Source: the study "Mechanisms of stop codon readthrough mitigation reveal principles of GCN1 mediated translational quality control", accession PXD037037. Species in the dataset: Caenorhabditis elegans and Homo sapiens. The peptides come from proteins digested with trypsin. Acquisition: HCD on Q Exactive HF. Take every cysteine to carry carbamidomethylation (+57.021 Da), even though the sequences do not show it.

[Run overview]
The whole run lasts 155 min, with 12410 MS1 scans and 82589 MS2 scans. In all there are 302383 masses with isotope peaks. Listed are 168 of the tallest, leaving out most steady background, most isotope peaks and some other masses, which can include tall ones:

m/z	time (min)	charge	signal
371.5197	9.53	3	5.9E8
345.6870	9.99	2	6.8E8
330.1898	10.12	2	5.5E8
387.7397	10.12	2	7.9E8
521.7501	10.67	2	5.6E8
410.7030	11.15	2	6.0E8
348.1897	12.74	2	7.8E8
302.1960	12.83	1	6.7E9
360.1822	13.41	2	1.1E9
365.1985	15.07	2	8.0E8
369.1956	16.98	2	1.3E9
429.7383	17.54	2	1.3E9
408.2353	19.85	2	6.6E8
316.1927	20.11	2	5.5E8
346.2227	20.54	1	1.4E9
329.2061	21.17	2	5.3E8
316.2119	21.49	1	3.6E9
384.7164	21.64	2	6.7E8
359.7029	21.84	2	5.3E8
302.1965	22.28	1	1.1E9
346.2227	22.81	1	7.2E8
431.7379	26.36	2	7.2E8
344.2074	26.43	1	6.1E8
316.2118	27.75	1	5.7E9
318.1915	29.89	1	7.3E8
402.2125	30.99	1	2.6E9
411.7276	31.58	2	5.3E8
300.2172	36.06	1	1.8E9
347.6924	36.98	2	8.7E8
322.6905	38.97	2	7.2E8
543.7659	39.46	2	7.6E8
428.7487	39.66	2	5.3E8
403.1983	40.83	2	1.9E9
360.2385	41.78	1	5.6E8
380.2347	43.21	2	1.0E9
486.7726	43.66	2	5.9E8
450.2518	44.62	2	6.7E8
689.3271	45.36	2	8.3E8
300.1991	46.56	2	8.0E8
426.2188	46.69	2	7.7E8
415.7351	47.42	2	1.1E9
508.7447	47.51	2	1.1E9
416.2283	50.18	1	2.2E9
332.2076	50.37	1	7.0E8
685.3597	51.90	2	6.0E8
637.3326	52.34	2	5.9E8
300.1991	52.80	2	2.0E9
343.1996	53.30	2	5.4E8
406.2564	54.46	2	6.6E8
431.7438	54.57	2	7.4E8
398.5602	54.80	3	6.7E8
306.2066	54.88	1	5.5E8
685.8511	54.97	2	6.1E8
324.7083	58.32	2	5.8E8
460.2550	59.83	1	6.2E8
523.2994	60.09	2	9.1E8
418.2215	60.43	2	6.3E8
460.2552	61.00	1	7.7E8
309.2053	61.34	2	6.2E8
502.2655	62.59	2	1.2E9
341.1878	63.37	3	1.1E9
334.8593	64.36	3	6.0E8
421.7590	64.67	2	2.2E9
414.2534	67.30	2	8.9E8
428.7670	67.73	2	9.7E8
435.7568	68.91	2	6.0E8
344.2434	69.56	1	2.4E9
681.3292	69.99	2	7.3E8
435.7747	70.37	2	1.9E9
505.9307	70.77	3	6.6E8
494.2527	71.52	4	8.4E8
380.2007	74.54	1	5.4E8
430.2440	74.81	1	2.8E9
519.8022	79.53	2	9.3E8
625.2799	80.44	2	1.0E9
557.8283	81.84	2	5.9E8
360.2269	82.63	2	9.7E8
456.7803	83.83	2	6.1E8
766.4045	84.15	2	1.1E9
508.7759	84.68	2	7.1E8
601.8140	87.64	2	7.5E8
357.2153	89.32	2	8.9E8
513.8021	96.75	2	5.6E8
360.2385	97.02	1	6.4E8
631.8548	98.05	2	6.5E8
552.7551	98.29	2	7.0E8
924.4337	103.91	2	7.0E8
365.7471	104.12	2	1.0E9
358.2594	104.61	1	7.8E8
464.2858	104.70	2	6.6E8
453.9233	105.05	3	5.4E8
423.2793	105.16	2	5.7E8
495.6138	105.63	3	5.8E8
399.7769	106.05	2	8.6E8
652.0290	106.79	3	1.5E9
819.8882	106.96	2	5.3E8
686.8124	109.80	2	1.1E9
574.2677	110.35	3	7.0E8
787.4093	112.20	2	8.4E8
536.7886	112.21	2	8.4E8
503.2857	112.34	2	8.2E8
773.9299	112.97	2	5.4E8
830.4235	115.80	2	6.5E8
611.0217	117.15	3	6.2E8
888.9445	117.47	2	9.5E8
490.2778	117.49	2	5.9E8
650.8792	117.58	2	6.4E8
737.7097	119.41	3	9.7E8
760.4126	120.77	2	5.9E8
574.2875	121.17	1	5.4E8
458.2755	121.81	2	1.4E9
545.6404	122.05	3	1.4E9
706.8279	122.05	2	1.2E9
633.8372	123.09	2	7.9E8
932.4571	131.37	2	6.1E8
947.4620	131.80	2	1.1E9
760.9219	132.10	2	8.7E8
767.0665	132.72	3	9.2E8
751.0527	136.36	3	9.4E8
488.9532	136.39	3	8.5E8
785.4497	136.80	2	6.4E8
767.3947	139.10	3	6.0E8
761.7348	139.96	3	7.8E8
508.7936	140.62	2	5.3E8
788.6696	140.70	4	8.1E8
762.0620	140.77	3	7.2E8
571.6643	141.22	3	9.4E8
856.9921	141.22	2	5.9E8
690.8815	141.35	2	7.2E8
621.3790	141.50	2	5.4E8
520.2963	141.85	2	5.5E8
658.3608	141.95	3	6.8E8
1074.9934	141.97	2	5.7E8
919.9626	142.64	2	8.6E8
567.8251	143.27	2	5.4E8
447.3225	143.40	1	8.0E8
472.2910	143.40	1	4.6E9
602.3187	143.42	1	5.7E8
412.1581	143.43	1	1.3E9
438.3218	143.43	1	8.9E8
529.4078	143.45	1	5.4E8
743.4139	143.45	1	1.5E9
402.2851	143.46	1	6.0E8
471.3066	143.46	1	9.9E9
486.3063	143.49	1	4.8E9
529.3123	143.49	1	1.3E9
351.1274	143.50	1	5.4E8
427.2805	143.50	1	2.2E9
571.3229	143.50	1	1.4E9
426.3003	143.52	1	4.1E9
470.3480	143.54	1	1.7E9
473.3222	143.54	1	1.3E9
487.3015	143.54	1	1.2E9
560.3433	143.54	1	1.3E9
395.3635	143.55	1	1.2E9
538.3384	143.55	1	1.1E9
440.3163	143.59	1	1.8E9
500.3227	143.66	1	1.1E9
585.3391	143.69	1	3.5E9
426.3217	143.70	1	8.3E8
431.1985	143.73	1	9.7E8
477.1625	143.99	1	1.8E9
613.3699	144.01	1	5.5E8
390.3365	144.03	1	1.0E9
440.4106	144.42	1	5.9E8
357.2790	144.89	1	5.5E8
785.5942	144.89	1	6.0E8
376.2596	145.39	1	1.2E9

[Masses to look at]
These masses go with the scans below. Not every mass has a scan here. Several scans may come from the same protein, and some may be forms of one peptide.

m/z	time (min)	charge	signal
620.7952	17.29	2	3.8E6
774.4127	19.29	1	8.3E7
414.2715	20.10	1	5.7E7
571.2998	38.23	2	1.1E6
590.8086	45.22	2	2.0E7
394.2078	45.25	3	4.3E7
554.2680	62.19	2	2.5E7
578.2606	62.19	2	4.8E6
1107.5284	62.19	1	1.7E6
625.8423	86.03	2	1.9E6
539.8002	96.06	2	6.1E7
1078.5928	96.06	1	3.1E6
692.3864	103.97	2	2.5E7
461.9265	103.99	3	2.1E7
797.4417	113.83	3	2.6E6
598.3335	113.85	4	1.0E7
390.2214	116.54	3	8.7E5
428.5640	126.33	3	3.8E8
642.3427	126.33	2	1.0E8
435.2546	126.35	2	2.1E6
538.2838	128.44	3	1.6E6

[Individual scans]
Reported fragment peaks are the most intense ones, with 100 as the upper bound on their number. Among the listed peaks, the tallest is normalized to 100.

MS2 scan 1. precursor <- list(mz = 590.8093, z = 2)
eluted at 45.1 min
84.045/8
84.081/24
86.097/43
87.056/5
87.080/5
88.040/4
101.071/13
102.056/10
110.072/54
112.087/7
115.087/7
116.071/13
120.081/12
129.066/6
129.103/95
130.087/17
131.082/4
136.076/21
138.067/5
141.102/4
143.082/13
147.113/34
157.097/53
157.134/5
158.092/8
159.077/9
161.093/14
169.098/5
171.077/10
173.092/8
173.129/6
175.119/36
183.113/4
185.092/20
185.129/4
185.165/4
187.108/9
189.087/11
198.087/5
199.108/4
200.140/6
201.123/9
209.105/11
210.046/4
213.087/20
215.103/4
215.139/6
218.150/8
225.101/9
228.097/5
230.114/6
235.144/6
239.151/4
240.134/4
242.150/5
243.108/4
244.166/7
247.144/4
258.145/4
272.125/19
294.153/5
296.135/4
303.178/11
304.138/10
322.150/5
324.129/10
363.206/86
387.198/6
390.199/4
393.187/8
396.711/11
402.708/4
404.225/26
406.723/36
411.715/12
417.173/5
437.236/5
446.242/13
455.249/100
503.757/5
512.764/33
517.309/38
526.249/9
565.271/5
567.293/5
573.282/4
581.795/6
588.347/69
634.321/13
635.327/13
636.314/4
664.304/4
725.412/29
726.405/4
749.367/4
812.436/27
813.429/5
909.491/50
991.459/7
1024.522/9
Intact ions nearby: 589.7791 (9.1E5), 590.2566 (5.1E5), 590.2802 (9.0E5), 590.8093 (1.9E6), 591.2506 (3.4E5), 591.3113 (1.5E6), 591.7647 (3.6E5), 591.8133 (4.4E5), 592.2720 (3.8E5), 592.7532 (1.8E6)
ID: GVDPSHAITGAR - 0.99
Explained peaks:
86.10,immonium L/I
88.04,immonium D
101.07,internal-GA-CO
110.07,immonium H
112.09,immonium R-NH3
129.07,internal-GA
129.10,a_2
131.08,internal-TG-CO
157.10,b_2
157.13,internal-AI-CO
158.09,y_1-NH3
159.08,internal-TG
175.12,y_1
185.09,internal-PS
185.13,internal-AI
187.11,internal-VD-CO
209.11,internal-HA
213.09,internal-DP
215.10,internal-VD
215.14,internal-IT
230.11,internal-TGA
272.13,b_3
296.14,internal-SHA
303.18,y_3
304.14,internal-PSH-H2O
322.15,internal-PSH
363.21,y_7^2
387.20,y_4-NH3
393.19,internal-PSHA
404.23,y_4
406.72,y_8^2
446.24,y_9-H2O^2
455.25,y_9^2
503.76,b_11^2
512.76,y_10^2
517.31,y_5
588.35,y_6
636.31,a_7
664.30,b_7
725.41,y_7
812.44,y_8
909.49,y_9
1024.52,y_10

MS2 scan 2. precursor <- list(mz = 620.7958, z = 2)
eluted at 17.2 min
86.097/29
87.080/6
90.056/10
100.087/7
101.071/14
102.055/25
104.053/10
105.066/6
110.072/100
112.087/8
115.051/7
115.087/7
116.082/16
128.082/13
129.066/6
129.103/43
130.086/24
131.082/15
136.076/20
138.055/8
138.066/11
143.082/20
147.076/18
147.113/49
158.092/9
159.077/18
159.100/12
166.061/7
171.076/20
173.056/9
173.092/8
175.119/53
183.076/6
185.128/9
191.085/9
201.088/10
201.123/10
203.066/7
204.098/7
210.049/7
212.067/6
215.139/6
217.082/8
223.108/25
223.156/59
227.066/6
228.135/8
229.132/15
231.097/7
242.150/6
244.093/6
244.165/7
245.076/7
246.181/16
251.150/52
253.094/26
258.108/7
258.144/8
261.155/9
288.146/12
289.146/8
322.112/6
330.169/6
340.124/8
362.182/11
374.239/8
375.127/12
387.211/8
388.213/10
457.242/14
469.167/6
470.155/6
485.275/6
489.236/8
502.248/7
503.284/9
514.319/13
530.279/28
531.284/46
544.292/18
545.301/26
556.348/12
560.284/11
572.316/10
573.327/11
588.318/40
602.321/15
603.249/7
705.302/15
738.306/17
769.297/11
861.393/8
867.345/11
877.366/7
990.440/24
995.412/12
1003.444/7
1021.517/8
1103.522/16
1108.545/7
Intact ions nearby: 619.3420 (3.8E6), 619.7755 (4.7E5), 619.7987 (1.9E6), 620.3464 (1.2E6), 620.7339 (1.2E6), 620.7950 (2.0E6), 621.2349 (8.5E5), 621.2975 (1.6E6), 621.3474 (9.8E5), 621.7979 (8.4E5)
ID: HLEENDEQVK - 0.99
Explained peaks:
86.10,immonium L/I
101.07,immonium Q
102.06,immonium E
110.07,immonium H
129.10,y_1-H2O
130.09,y_1-NH3
147.11,y_1
223.16,a_2
246.18,y_2
251.15,b_2
362.18,b_3-H2O
374.24,y_3
485.28,y_4-H2O
503.28,y_4
738.31,b_6
861.39,y_7
867.35,b_7
990.44,y_8
995.41,b_8
1103.52,y_9

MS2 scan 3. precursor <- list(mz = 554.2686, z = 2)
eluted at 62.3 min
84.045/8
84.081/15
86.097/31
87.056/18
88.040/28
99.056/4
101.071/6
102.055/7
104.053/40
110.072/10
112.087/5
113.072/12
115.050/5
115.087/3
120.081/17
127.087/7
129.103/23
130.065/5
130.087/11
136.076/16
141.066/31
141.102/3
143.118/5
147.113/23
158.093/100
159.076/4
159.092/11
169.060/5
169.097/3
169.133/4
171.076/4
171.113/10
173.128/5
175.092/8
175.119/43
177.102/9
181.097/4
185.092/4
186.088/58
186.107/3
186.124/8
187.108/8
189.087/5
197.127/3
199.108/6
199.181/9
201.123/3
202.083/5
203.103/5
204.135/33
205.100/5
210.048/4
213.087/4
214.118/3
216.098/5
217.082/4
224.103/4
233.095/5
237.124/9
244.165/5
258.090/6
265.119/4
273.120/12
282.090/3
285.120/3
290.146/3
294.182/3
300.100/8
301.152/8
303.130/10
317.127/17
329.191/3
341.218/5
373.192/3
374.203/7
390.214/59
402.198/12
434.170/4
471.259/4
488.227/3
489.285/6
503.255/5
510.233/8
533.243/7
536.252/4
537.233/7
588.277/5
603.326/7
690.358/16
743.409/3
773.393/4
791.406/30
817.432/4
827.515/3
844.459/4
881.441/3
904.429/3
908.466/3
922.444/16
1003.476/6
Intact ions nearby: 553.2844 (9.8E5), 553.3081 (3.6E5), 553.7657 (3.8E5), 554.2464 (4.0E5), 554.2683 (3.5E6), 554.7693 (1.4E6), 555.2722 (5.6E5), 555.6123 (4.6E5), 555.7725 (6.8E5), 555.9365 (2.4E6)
ID: NAMTSNVWGK - 0.99
Explained peaks:
84.08,immonium K-NH3
87.06,a_1
104.05,immonium M
129.10,y_1-H2O
130.09,y_1-NH3
147.11,y_1
158.09,a_2
159.09,immonium W
169.06,b_2-NH3
171.08,internal-TS-H2O
186.09,b_2
186.12,y_2-H2O
187.11,y_2-NH3
189.09,internal-TS
202.08,internal-SN
204.14,y_2
205.10,internal-MT-CO
214.12,internal-NV
233.10,internal-MT
285.12,internal-TSN-H2O
300.10,b_3-NH3
301.15,internal-SNV
303.13,internal-TSN
317.13,b_3
373.19,y_3-NH3
390.21,y_3
402.20,internal-TSNV
434.17,internal-MTSN
489.29,y_4
603.33,y_5
690.36,y_6
773.39,y_7-H2O
791.41,y_7
904.43,y_8-H2O
922.44,y_8

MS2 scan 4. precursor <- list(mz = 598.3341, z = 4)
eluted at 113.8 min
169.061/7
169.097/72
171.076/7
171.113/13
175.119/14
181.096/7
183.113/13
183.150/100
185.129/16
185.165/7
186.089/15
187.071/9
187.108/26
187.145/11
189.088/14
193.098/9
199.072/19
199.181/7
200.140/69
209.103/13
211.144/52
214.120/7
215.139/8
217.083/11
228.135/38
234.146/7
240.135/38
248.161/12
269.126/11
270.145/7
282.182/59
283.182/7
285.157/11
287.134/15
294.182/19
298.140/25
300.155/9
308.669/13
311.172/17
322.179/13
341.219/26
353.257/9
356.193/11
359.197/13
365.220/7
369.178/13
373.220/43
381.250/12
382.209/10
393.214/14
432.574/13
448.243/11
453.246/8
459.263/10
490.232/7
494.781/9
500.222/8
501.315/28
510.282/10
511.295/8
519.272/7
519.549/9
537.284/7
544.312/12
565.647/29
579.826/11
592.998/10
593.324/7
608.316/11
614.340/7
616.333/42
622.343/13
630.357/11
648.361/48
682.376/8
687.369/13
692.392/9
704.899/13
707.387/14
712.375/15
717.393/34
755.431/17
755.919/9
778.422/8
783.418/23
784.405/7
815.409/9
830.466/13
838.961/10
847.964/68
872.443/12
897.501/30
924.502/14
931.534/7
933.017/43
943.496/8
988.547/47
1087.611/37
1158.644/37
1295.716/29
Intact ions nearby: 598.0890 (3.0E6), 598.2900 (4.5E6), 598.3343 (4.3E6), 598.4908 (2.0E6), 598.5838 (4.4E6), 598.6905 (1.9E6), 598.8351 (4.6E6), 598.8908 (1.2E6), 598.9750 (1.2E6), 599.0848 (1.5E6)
ID: VSEPLAVGQTIHAVGTLSEKPTR - 0.99
Explained peaks:
169.10,b_2-H2O
171.11,internal-AV
175.12,y_1
183.15,internal-PL-CO
185.13,internal-LA
186.09,internal-GQ
187.11,b_2
187.15,internal-TI-CO
189.09,internal-SE-CO
199.07,internal-SE-H2O
209.10,internal-HA
211.14,internal-PL
215.14,internal-TI
217.08,internal-SE
228.14,internal-AVG
269.13,internal-GQT-H2O
282.18,internal-PLA
285.16,internal-VGQ
287.13,internal-GQT
298.14,b_3-H2O
341.22,internal-LAVG
356.19,y_3-NH3
359.20,y_6^2
373.22,y_3
381.25,internal-PLAV
432.57,y_12^3
494.78,y_9^2
501.32,y_4
519.55,y_20^4
544.31,y_10^2
565.65,y_16^3
579.83,y_11^2
608.32,b_12-NH3^2
622.34,y_18^3
630.36,y_5
648.36,y_12^2
692.39,y_20^3
704.90,y_13^2
717.39,y_6
755.43,y_14^2
830.47,y_7
838.96,y_16-H2O^2
847.96,y_16^2
897.50,y_17^2
924.50,y_18-NH3^2
931.53,y_8
933.02,y_18^2
988.55,y_9
1087.61,y_10
1158.64,y_11
1295.72,y_12

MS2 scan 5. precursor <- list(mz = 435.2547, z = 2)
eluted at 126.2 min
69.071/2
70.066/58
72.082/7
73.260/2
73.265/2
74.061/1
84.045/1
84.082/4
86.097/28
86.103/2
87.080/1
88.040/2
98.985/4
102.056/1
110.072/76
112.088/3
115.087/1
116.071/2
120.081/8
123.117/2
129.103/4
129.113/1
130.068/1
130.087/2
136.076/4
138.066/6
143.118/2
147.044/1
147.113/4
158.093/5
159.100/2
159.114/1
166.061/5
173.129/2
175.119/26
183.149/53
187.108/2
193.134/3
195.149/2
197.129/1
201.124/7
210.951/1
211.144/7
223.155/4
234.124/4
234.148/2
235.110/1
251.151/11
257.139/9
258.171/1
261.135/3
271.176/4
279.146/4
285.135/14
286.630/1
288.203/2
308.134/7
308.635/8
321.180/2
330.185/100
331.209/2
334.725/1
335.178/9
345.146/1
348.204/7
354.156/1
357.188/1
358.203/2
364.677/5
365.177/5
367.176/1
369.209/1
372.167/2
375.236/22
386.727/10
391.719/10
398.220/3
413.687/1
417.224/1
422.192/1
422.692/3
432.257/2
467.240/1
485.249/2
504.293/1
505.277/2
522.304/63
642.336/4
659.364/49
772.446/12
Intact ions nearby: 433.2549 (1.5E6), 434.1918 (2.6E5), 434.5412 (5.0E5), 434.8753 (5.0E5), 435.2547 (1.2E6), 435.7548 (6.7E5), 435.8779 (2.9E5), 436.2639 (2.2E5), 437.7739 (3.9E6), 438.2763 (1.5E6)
ID: PLHFSIR - 0.99
Explained peaks:
70.07,immonium P
86.10,immonium L/I
110.07,immonium H
112.09,immonium R-NH3
120.08,immonium F
129.11,immonium R
158.09,y_1-NH3
173.13,internal-SI-CO
175.12,y_1
183.15,a_2
193.13,b_2-H2O
201.12,internal-SI
211.14,b_2
223.16,internal-LH-CO
235.11,internal-FS
251.15,internal-LH
257.14,internal-HF-CO
271.18,y_2-NH3
285.14,internal-HF
288.20,y_2
321.18,y_5-H2O^2
330.19,y_5^2
348.20,b_3
354.16,internal-HFS-H2O
372.17,internal-HFS
375.24,y_3
386.73,y_6^2
398.22,internal-LHF
485.25,internal-LHFS
504.29,y_4-H2O
505.28,y_4-NH3
522.30,y_4
642.34,y_5-NH3
659.36,y_5
772.45,y_6

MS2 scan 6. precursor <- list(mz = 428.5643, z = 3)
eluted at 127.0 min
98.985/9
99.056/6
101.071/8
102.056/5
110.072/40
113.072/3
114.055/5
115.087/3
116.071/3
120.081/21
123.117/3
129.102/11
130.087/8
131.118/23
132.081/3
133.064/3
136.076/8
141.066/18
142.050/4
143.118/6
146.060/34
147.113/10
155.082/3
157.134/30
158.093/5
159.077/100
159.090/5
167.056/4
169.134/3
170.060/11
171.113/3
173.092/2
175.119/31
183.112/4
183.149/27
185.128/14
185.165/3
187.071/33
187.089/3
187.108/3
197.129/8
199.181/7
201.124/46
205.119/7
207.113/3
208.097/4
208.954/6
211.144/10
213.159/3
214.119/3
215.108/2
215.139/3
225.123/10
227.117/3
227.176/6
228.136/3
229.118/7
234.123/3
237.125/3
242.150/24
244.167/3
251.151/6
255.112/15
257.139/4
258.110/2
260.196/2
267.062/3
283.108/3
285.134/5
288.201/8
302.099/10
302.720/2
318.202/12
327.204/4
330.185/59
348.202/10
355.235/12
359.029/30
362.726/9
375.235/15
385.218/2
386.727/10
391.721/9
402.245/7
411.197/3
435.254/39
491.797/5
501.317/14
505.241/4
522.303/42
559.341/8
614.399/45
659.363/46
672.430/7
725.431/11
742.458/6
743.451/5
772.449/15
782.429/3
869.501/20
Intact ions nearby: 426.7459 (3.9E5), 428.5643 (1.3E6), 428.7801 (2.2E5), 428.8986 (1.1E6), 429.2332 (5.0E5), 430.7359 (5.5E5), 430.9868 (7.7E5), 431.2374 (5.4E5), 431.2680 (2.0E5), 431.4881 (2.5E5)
Compared with scan 5, this peptide measures about 414.18 Da heavier. The two peak together, so the shorter may have broken off the longer in the ion source. The peaks in common include that scan's y_1, y_2, y_3, y_4, y_5, y_5^2, y_6 and y_6^2.
ID: DADLPLHFSIR - 0.99
Explained peaks:
110.07,immonium H
120.08,immonium F
158.09,y_1-NH3
159.08,a_2
175.12,y_1
183.11,internal-SI-H2O
183.15,internal-LP-CO
187.07,b_2
201.12,internal-SI
211.14,internal-LP
229.12,internal-DL
251.15,internal-LH
257.14,internal-HF-CO
285.13,internal-HF
288.20,y_2
302.10,b_3
330.19,y_5^2
348.20,internal-PLH
375.24,y_3
386.73,y_6^2
435.25,y_7^2
491.80,y_8^2
522.30,y_4
659.36,y_5
772.45,y_6
869.50,y_7

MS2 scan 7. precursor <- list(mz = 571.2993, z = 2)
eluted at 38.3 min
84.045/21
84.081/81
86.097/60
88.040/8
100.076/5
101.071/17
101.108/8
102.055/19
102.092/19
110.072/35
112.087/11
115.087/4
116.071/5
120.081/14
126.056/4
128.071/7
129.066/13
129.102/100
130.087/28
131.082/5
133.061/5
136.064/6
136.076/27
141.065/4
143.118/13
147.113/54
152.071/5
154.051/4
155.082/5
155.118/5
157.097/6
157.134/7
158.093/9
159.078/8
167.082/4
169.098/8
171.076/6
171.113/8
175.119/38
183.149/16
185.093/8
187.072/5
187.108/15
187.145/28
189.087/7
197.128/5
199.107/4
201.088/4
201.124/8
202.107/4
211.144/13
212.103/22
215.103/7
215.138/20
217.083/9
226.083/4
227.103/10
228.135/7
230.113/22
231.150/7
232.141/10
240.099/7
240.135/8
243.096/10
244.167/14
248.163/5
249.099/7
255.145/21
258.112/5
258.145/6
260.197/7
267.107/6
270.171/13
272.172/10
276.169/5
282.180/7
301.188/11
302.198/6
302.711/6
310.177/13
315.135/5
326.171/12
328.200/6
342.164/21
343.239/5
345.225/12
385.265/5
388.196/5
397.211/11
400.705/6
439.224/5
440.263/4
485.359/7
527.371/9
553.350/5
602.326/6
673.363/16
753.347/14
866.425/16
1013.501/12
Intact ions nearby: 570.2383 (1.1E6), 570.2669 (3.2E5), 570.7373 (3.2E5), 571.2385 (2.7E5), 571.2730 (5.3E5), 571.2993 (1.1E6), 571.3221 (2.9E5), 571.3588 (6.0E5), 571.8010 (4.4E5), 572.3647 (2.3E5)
ID: KFIGEQEYK - 0.99
Explained peaks:
84.05,immonium E-H2O
84.08,immonium K-NH3
86.10,immonium L/I
101.07,immonium Q
101.11,a_1
102.06,immonium E
120.08,immonium F
129.10,y_1-H2O
130.09,y_1-NH3
136.08,immonium Y
147.11,y_1
276.17,b_2
310.18,y_2
439.22,y_3
753.35,y_6
866.43,y_7
1013.50,y_8

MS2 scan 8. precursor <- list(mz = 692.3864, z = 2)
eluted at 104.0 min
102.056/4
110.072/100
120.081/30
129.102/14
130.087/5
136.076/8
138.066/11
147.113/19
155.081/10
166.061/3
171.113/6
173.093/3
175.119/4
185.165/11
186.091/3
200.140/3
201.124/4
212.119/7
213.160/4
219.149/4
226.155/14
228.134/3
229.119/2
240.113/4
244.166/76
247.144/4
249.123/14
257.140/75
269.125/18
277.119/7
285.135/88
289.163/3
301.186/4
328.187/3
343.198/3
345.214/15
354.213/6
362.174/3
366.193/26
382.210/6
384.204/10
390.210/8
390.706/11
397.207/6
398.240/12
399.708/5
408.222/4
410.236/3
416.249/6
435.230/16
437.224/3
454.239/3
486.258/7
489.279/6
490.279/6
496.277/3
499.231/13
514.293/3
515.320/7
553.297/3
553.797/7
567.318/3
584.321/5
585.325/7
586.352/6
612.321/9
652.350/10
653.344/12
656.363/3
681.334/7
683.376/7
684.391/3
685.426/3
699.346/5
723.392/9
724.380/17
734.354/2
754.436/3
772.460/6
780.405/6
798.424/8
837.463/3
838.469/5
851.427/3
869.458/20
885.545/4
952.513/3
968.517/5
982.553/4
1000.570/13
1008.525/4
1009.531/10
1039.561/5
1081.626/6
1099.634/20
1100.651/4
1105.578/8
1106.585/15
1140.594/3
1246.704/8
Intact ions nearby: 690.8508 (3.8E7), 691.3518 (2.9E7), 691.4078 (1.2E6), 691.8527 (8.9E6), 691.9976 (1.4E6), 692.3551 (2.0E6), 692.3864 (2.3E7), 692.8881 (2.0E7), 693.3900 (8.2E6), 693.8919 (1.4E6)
ID: HFVDISVAVATPK - 0.99
Explained peaks:
110.07,immonium H
120.08,immonium F
129.10,y_1-H2O
130.09,y_1-NH3
147.11,y_1
155.08,internal-AT-H2O
171.11,internal-VA
173.09,internal-AT
201.12,internal-IS
219.15,internal-FV-CO
226.16,y_2-H2O
229.12,internal-DI
244.17,y_2
247.14,internal-FV
257.14,a_2
285.14,b_2
328.19,y_3-NH3
343.20,internal-AVAT
345.21,y_3
362.17,internal-FVD
366.19,b_3-H2O
384.20,b_3
390.71,b_7-H2O^2
398.24,y_4-H2O
399.71,b_7^2
416.25,y_4
435.23,b_8^2
499.23,b_4
515.32,y_5
584.32,a_5
586.35,y_6
612.32,b_5
681.33,b_6-H2O
683.38,precursor-H2O^2
685.43,y_7
699.35,b_6
772.46,y_8
780.41,b_7-H2O
798.42,b_7
869.46,b_8
885.55,y_9
968.52,b_9
982.55,y_10-H2O
1000.57,y_10
1039.56,b_10
1081.63,y_11-H2O
1099.63,y_11
1140.59,b_11
1246.70,y_12

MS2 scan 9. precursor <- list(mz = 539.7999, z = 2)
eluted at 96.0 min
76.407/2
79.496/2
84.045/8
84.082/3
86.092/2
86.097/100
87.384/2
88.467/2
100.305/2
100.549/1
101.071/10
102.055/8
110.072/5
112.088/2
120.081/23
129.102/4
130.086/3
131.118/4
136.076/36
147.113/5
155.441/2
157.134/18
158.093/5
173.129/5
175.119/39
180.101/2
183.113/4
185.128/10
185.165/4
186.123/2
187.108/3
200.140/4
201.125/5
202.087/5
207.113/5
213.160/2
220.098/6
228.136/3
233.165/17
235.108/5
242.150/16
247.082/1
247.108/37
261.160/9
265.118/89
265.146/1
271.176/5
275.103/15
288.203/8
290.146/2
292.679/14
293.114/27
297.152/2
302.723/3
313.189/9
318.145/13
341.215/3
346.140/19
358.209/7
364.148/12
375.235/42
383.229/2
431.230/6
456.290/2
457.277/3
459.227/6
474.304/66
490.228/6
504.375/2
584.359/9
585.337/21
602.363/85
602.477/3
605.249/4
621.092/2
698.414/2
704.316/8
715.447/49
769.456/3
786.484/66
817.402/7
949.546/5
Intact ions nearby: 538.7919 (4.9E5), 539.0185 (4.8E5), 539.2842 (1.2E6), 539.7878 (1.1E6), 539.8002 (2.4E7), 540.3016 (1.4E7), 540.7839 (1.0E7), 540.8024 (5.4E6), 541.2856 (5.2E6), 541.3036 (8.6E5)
ID: EYALQVSIR - 0.99
Explained peaks:
84.05,immonium E-H2O
86.10,immonium L/I
101.07,immonium Q
102.06,a_1
112.09,immonium R-NH3
136.08,immonium Y
157.13,internal-AL-CO
158.09,y_1-NH3
173.13,internal-SI-CO
175.12,y_1
183.11,internal-SI-H2O
185.13,internal-AL
187.11,internal-VS
200.14,internal-QV-CO
201.13,internal-SI
207.11,internal-YA-CO
228.14,internal-QV
235.11,internal-YA
242.15,internal-LQ
265.12,a_2
271.18,y_2-NH3
275.10,b_2-H2O
288.20,y_2
292.68,y_5-H2O^2
293.11,b_2
313.19,internal-ALQ
346.14,b_3-H2O
358.21,y_3-NH3
364.15,b_3
375.24,y_3
456.29,y_4-H2O
457.28,y_4-NH3
459.23,b_4-H2O
474.30,y_4
585.34,y_5-NH3
602.36,y_5
698.41,y_6-NH3
715.45,y_6
769.46,y_7-NH3
786.48,y_7
949.55,y_8

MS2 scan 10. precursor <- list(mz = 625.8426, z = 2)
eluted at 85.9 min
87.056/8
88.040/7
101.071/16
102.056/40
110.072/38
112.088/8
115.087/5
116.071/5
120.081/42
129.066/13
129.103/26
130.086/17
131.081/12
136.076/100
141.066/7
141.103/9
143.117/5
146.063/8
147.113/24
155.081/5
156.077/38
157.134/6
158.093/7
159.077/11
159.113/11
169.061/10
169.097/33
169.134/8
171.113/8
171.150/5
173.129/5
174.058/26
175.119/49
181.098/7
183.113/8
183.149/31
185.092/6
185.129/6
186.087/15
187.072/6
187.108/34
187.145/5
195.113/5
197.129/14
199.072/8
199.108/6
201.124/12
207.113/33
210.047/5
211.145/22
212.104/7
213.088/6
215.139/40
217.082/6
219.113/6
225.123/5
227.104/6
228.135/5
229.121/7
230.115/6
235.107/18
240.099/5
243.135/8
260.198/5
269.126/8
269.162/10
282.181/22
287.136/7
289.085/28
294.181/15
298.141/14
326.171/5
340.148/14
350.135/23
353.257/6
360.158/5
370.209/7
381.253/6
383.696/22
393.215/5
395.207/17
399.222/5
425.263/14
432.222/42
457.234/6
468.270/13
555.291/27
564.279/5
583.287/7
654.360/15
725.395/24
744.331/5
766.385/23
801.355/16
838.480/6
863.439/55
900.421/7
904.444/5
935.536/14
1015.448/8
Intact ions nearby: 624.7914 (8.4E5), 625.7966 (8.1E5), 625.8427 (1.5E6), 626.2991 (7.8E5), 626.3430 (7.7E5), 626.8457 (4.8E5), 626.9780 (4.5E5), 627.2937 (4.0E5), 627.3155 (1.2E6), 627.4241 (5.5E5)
ID: VSEPLAVGQTIH - 0.99
Explained peaks:
101.07,immonium Q
102.06,immonium E
110.07,immonium H
156.08,y_1
159.11,a_2
169.10,b_2-H2O
187.11,b_2
269.16,y_2
298.14,b_3-H2O
370.21,y_3
468.27,y_9^2
555.29,y_5
654.36,y_6
725.40,y_7
838.48,y_8
935.54,y_9

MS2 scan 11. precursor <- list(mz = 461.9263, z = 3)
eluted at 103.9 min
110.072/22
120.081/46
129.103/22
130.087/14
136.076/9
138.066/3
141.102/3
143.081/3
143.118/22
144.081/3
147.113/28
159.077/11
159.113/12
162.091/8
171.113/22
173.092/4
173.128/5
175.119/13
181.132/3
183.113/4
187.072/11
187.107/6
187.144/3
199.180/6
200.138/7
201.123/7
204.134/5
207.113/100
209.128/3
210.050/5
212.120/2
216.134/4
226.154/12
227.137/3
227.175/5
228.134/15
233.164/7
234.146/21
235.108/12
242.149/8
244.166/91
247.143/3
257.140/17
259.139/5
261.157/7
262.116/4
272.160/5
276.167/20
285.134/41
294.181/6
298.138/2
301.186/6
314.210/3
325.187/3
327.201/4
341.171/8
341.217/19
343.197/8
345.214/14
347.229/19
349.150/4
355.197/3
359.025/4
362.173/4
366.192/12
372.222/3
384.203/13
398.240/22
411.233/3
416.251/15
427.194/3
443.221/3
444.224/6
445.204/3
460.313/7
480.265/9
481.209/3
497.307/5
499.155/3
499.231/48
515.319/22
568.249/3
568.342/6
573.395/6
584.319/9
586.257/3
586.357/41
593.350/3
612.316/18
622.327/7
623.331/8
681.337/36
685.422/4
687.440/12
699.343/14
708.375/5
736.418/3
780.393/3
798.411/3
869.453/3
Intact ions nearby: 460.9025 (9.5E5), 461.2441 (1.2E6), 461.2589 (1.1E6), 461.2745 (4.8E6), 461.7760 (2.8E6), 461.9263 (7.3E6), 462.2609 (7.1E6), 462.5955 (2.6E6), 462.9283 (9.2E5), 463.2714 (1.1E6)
Same neutral mass as scan 8, at another charge and at about the same time. Recurring here: that scan's b_8, y_1, y_2, y_3, y_4, y_5, y_6 and y_7.
ID: HFVDISVAVATPK - 0.99
Explained peaks:
110.07,immonium H
120.08,immonium F
129.10,y_1-H2O
130.09,y_1-NH3
143.12,internal-VA-CO
147.11,y_1
159.11,internal-SV-CO
171.11,internal-VA
173.09,internal-AT
173.13,internal-IS-CO
183.11,internal-IS-H2O
187.11,internal-SV
201.12,internal-IS
226.15,y_2-H2O
227.14,y_2-NH3
242.15,internal-AVA
244.17,y_2
247.14,internal-FV
257.14,a_2
272.16,internal-VAT
285.13,b_2
327.20,y_3-H2O
341.17,b_6-H2O^2
341.22,internal-VAVA
343.20,internal-AVAT
345.21,y_3
362.17,internal-FVD
366.19,b_3-H2O
384.20,b_3
398.24,y_4-H2O
416.25,y_4
497.31,y_5-H2O
499.23,b_4
515.32,y_5
568.34,y_6-H2O
584.32,a_5
586.36,y_6
612.32,b_5
681.34,b_6-H2O
685.42,y_7
699.34,b_6
798.41,b_7
869.45,b_8

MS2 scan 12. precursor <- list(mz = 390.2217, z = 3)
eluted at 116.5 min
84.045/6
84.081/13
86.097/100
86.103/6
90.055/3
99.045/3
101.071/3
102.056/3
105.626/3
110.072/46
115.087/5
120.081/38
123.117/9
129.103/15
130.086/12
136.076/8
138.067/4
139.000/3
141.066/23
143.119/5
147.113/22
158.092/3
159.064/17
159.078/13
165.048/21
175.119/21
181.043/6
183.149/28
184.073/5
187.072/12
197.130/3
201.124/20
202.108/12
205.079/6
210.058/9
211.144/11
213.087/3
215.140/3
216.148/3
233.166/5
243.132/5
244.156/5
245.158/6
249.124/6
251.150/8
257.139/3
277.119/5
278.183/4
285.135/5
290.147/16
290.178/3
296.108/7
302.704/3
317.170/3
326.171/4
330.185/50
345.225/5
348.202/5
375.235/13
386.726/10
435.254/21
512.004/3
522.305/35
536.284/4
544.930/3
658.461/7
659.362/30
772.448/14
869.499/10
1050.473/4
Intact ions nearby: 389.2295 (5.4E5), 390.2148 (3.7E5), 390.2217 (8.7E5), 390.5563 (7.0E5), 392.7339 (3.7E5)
Against scan 6, this peptide measures about 115.03 Da lighter. Recurring here: that scan's y_3, y_4, y_5, y_5^2, y_6, y_6^2, y_7 and y_7^2. Moved by the same mass: that scan's b_3 to 187.07 (b_2 here).
ID: ADLPLHFSIR - 0.99
Explained peaks:
86.10,immonium L/I
110.07,immonium H
120.08,immonium F
158.09,y_1-NH3
159.08,a_2
175.12,y_1
183.15,internal-LP-CO
187.07,b_2
201.12,internal-SI
211.14,internal-LP
251.15,internal-LH
257.14,internal-HF-CO
285.14,internal-HF
326.17,internal-DLP
330.19,y_5^2
348.20,internal-PLH
375.24,y_3
386.73,y_6^2
435.25,y_7^2
522.31,y_4
659.36,y_5
772.45,y_6
869.50,y_7

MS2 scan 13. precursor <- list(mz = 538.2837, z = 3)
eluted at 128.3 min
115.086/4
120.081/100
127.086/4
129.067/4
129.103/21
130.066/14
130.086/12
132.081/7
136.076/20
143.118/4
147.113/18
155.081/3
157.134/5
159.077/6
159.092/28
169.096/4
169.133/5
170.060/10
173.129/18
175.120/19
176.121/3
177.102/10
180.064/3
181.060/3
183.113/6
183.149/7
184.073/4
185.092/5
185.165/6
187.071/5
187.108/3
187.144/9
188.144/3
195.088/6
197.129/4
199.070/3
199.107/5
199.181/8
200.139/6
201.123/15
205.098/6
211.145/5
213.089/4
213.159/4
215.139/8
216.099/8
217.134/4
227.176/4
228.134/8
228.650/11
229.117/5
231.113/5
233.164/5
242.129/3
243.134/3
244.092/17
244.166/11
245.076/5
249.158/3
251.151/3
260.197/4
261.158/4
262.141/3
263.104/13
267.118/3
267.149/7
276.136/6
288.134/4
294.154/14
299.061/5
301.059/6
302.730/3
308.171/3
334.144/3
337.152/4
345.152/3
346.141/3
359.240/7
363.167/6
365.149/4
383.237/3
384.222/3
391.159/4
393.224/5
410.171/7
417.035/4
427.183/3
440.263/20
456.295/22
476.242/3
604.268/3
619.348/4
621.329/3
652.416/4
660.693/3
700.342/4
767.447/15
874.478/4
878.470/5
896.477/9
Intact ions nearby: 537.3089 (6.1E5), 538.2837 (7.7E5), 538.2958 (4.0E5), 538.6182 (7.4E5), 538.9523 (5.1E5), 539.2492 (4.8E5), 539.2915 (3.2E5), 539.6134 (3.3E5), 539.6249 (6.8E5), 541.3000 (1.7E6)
ID: WTTTNIEDLVGHVK - 0.95
Explained peaks:
129.10,y_1-H2O
130.09,y_1-NH3
147.11,y_1
159.09,immonium W
288.13,b_2
383.24,y_3
384.22,y_7^2
440.26,y_4
604.27,b_5
652.42,y_6
700.34,b_6-NH3
767.45,y_7
878.47,y_8-H2O
896.48,y_8

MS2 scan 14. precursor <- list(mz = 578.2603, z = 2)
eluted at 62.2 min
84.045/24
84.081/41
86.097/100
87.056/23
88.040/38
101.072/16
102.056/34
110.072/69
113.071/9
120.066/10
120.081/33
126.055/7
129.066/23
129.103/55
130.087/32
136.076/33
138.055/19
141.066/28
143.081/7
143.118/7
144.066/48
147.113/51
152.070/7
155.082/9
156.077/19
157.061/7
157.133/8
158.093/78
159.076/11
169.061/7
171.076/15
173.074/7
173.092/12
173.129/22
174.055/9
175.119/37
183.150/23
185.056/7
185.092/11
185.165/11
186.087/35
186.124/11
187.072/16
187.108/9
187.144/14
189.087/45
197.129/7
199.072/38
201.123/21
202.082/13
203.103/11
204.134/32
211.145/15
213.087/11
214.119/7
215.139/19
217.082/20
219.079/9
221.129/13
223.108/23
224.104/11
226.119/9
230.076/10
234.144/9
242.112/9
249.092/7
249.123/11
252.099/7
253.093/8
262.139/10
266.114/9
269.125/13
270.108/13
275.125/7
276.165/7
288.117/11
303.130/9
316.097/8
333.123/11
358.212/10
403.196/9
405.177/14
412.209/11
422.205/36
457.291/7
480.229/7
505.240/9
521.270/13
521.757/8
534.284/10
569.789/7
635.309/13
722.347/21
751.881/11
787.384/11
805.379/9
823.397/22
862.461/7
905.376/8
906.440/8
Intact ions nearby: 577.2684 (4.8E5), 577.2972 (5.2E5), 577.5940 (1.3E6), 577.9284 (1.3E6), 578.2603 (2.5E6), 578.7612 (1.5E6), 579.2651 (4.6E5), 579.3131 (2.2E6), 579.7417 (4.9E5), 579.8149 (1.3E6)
Relative to scan 3, this peptide measures about 47.98 Da heavier. Shared peaks include that scan's b_2, y_1 and y_2.
ID: NAM(+15.99)TSNVW(+31.99)GK - 0.90
Explained peaks:
84.08,immonium K-NH3
87.06,a_1
129.10,y_1-H2O
130.09,y_1-NH3
147.11,y_1
158.09,a_2
169.06,b_2-NH3
186.09,b_2
186.12,y_2-H2O
187.11,y_2-NH3
204.13,y_2
269.13,b_3-CH4SO
303.13,internal-TSN
316.10,b_3-NH3
333.12,b_3
403.20,y_7-H2O^2
405.18,y_3-NH3
422.21,y_3
521.27,y_4
635.31,y_5
722.35,y_6
805.38,y_7-H2O
823.40,y_7

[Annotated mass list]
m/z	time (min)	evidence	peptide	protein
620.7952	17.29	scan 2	HLEENDEQVK	glt-4
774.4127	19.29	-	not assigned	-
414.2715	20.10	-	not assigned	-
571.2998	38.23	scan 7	KFIGEQEYK	lec-5
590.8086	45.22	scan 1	GVDPSHAITGAR	dlst-1
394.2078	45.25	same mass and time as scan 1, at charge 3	GVDPSHAITGAR	dlst-1
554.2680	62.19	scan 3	NAMTSNVWGK	lec-5
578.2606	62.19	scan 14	NAM(+15.99)TSNVW(+31.99)GK	lec-5
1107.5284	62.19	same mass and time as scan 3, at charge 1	NAMTSNVWGK	lec-5
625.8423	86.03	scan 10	VSEPLAVGQTIH	lec-5
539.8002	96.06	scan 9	EYALQVSIR	lec-5
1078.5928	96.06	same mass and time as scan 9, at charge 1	EYALQVSIR	lec-5
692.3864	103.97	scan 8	HFVDISVAVATPK	dlst-1
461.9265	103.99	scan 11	HFVDISVAVATPK	dlst-1
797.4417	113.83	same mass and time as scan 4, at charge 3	VSEPLAVGQTIHAVGTLSEKPTR	lec-5
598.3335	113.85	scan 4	VSEPLAVGQTIHAVGTLSEKPTR	lec-5
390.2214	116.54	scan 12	ADLPLHFSIR	lec-5
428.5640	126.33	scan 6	DADLPLHFSIR	lec-5
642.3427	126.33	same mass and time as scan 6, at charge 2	DADLPLHFSIR	lec-5
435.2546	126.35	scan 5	PLHFSIR	lec-5
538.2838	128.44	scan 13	WTTTNIEDLVGHVK	glt-4

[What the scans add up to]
- Scans 1, 8 and 11: 2 peptides of Dihydrolipoyllysine-residue succinyltransferase component of 2-oxoglutarate dehydrogenase complex, mitochondrial (dlst-1, O45148). These scans cover residues 221-232 and 323-335 of its 463 residues.
- Scans 2 and 13: 2 peptides of Amino acid transporter (glt-4, A0A7R9SUN6). These scans cover residues 112-125 and 467-476 of its 478 residues.
- Scans 3, 4, 5, 6, 7, 9, 10, 12 and 14: 8 peptides of Galectin (lec-5, G5EFI4). These scans cover residues 31-39, 46-68, 80-90, 219-227 and 236-245 of its 314 residues.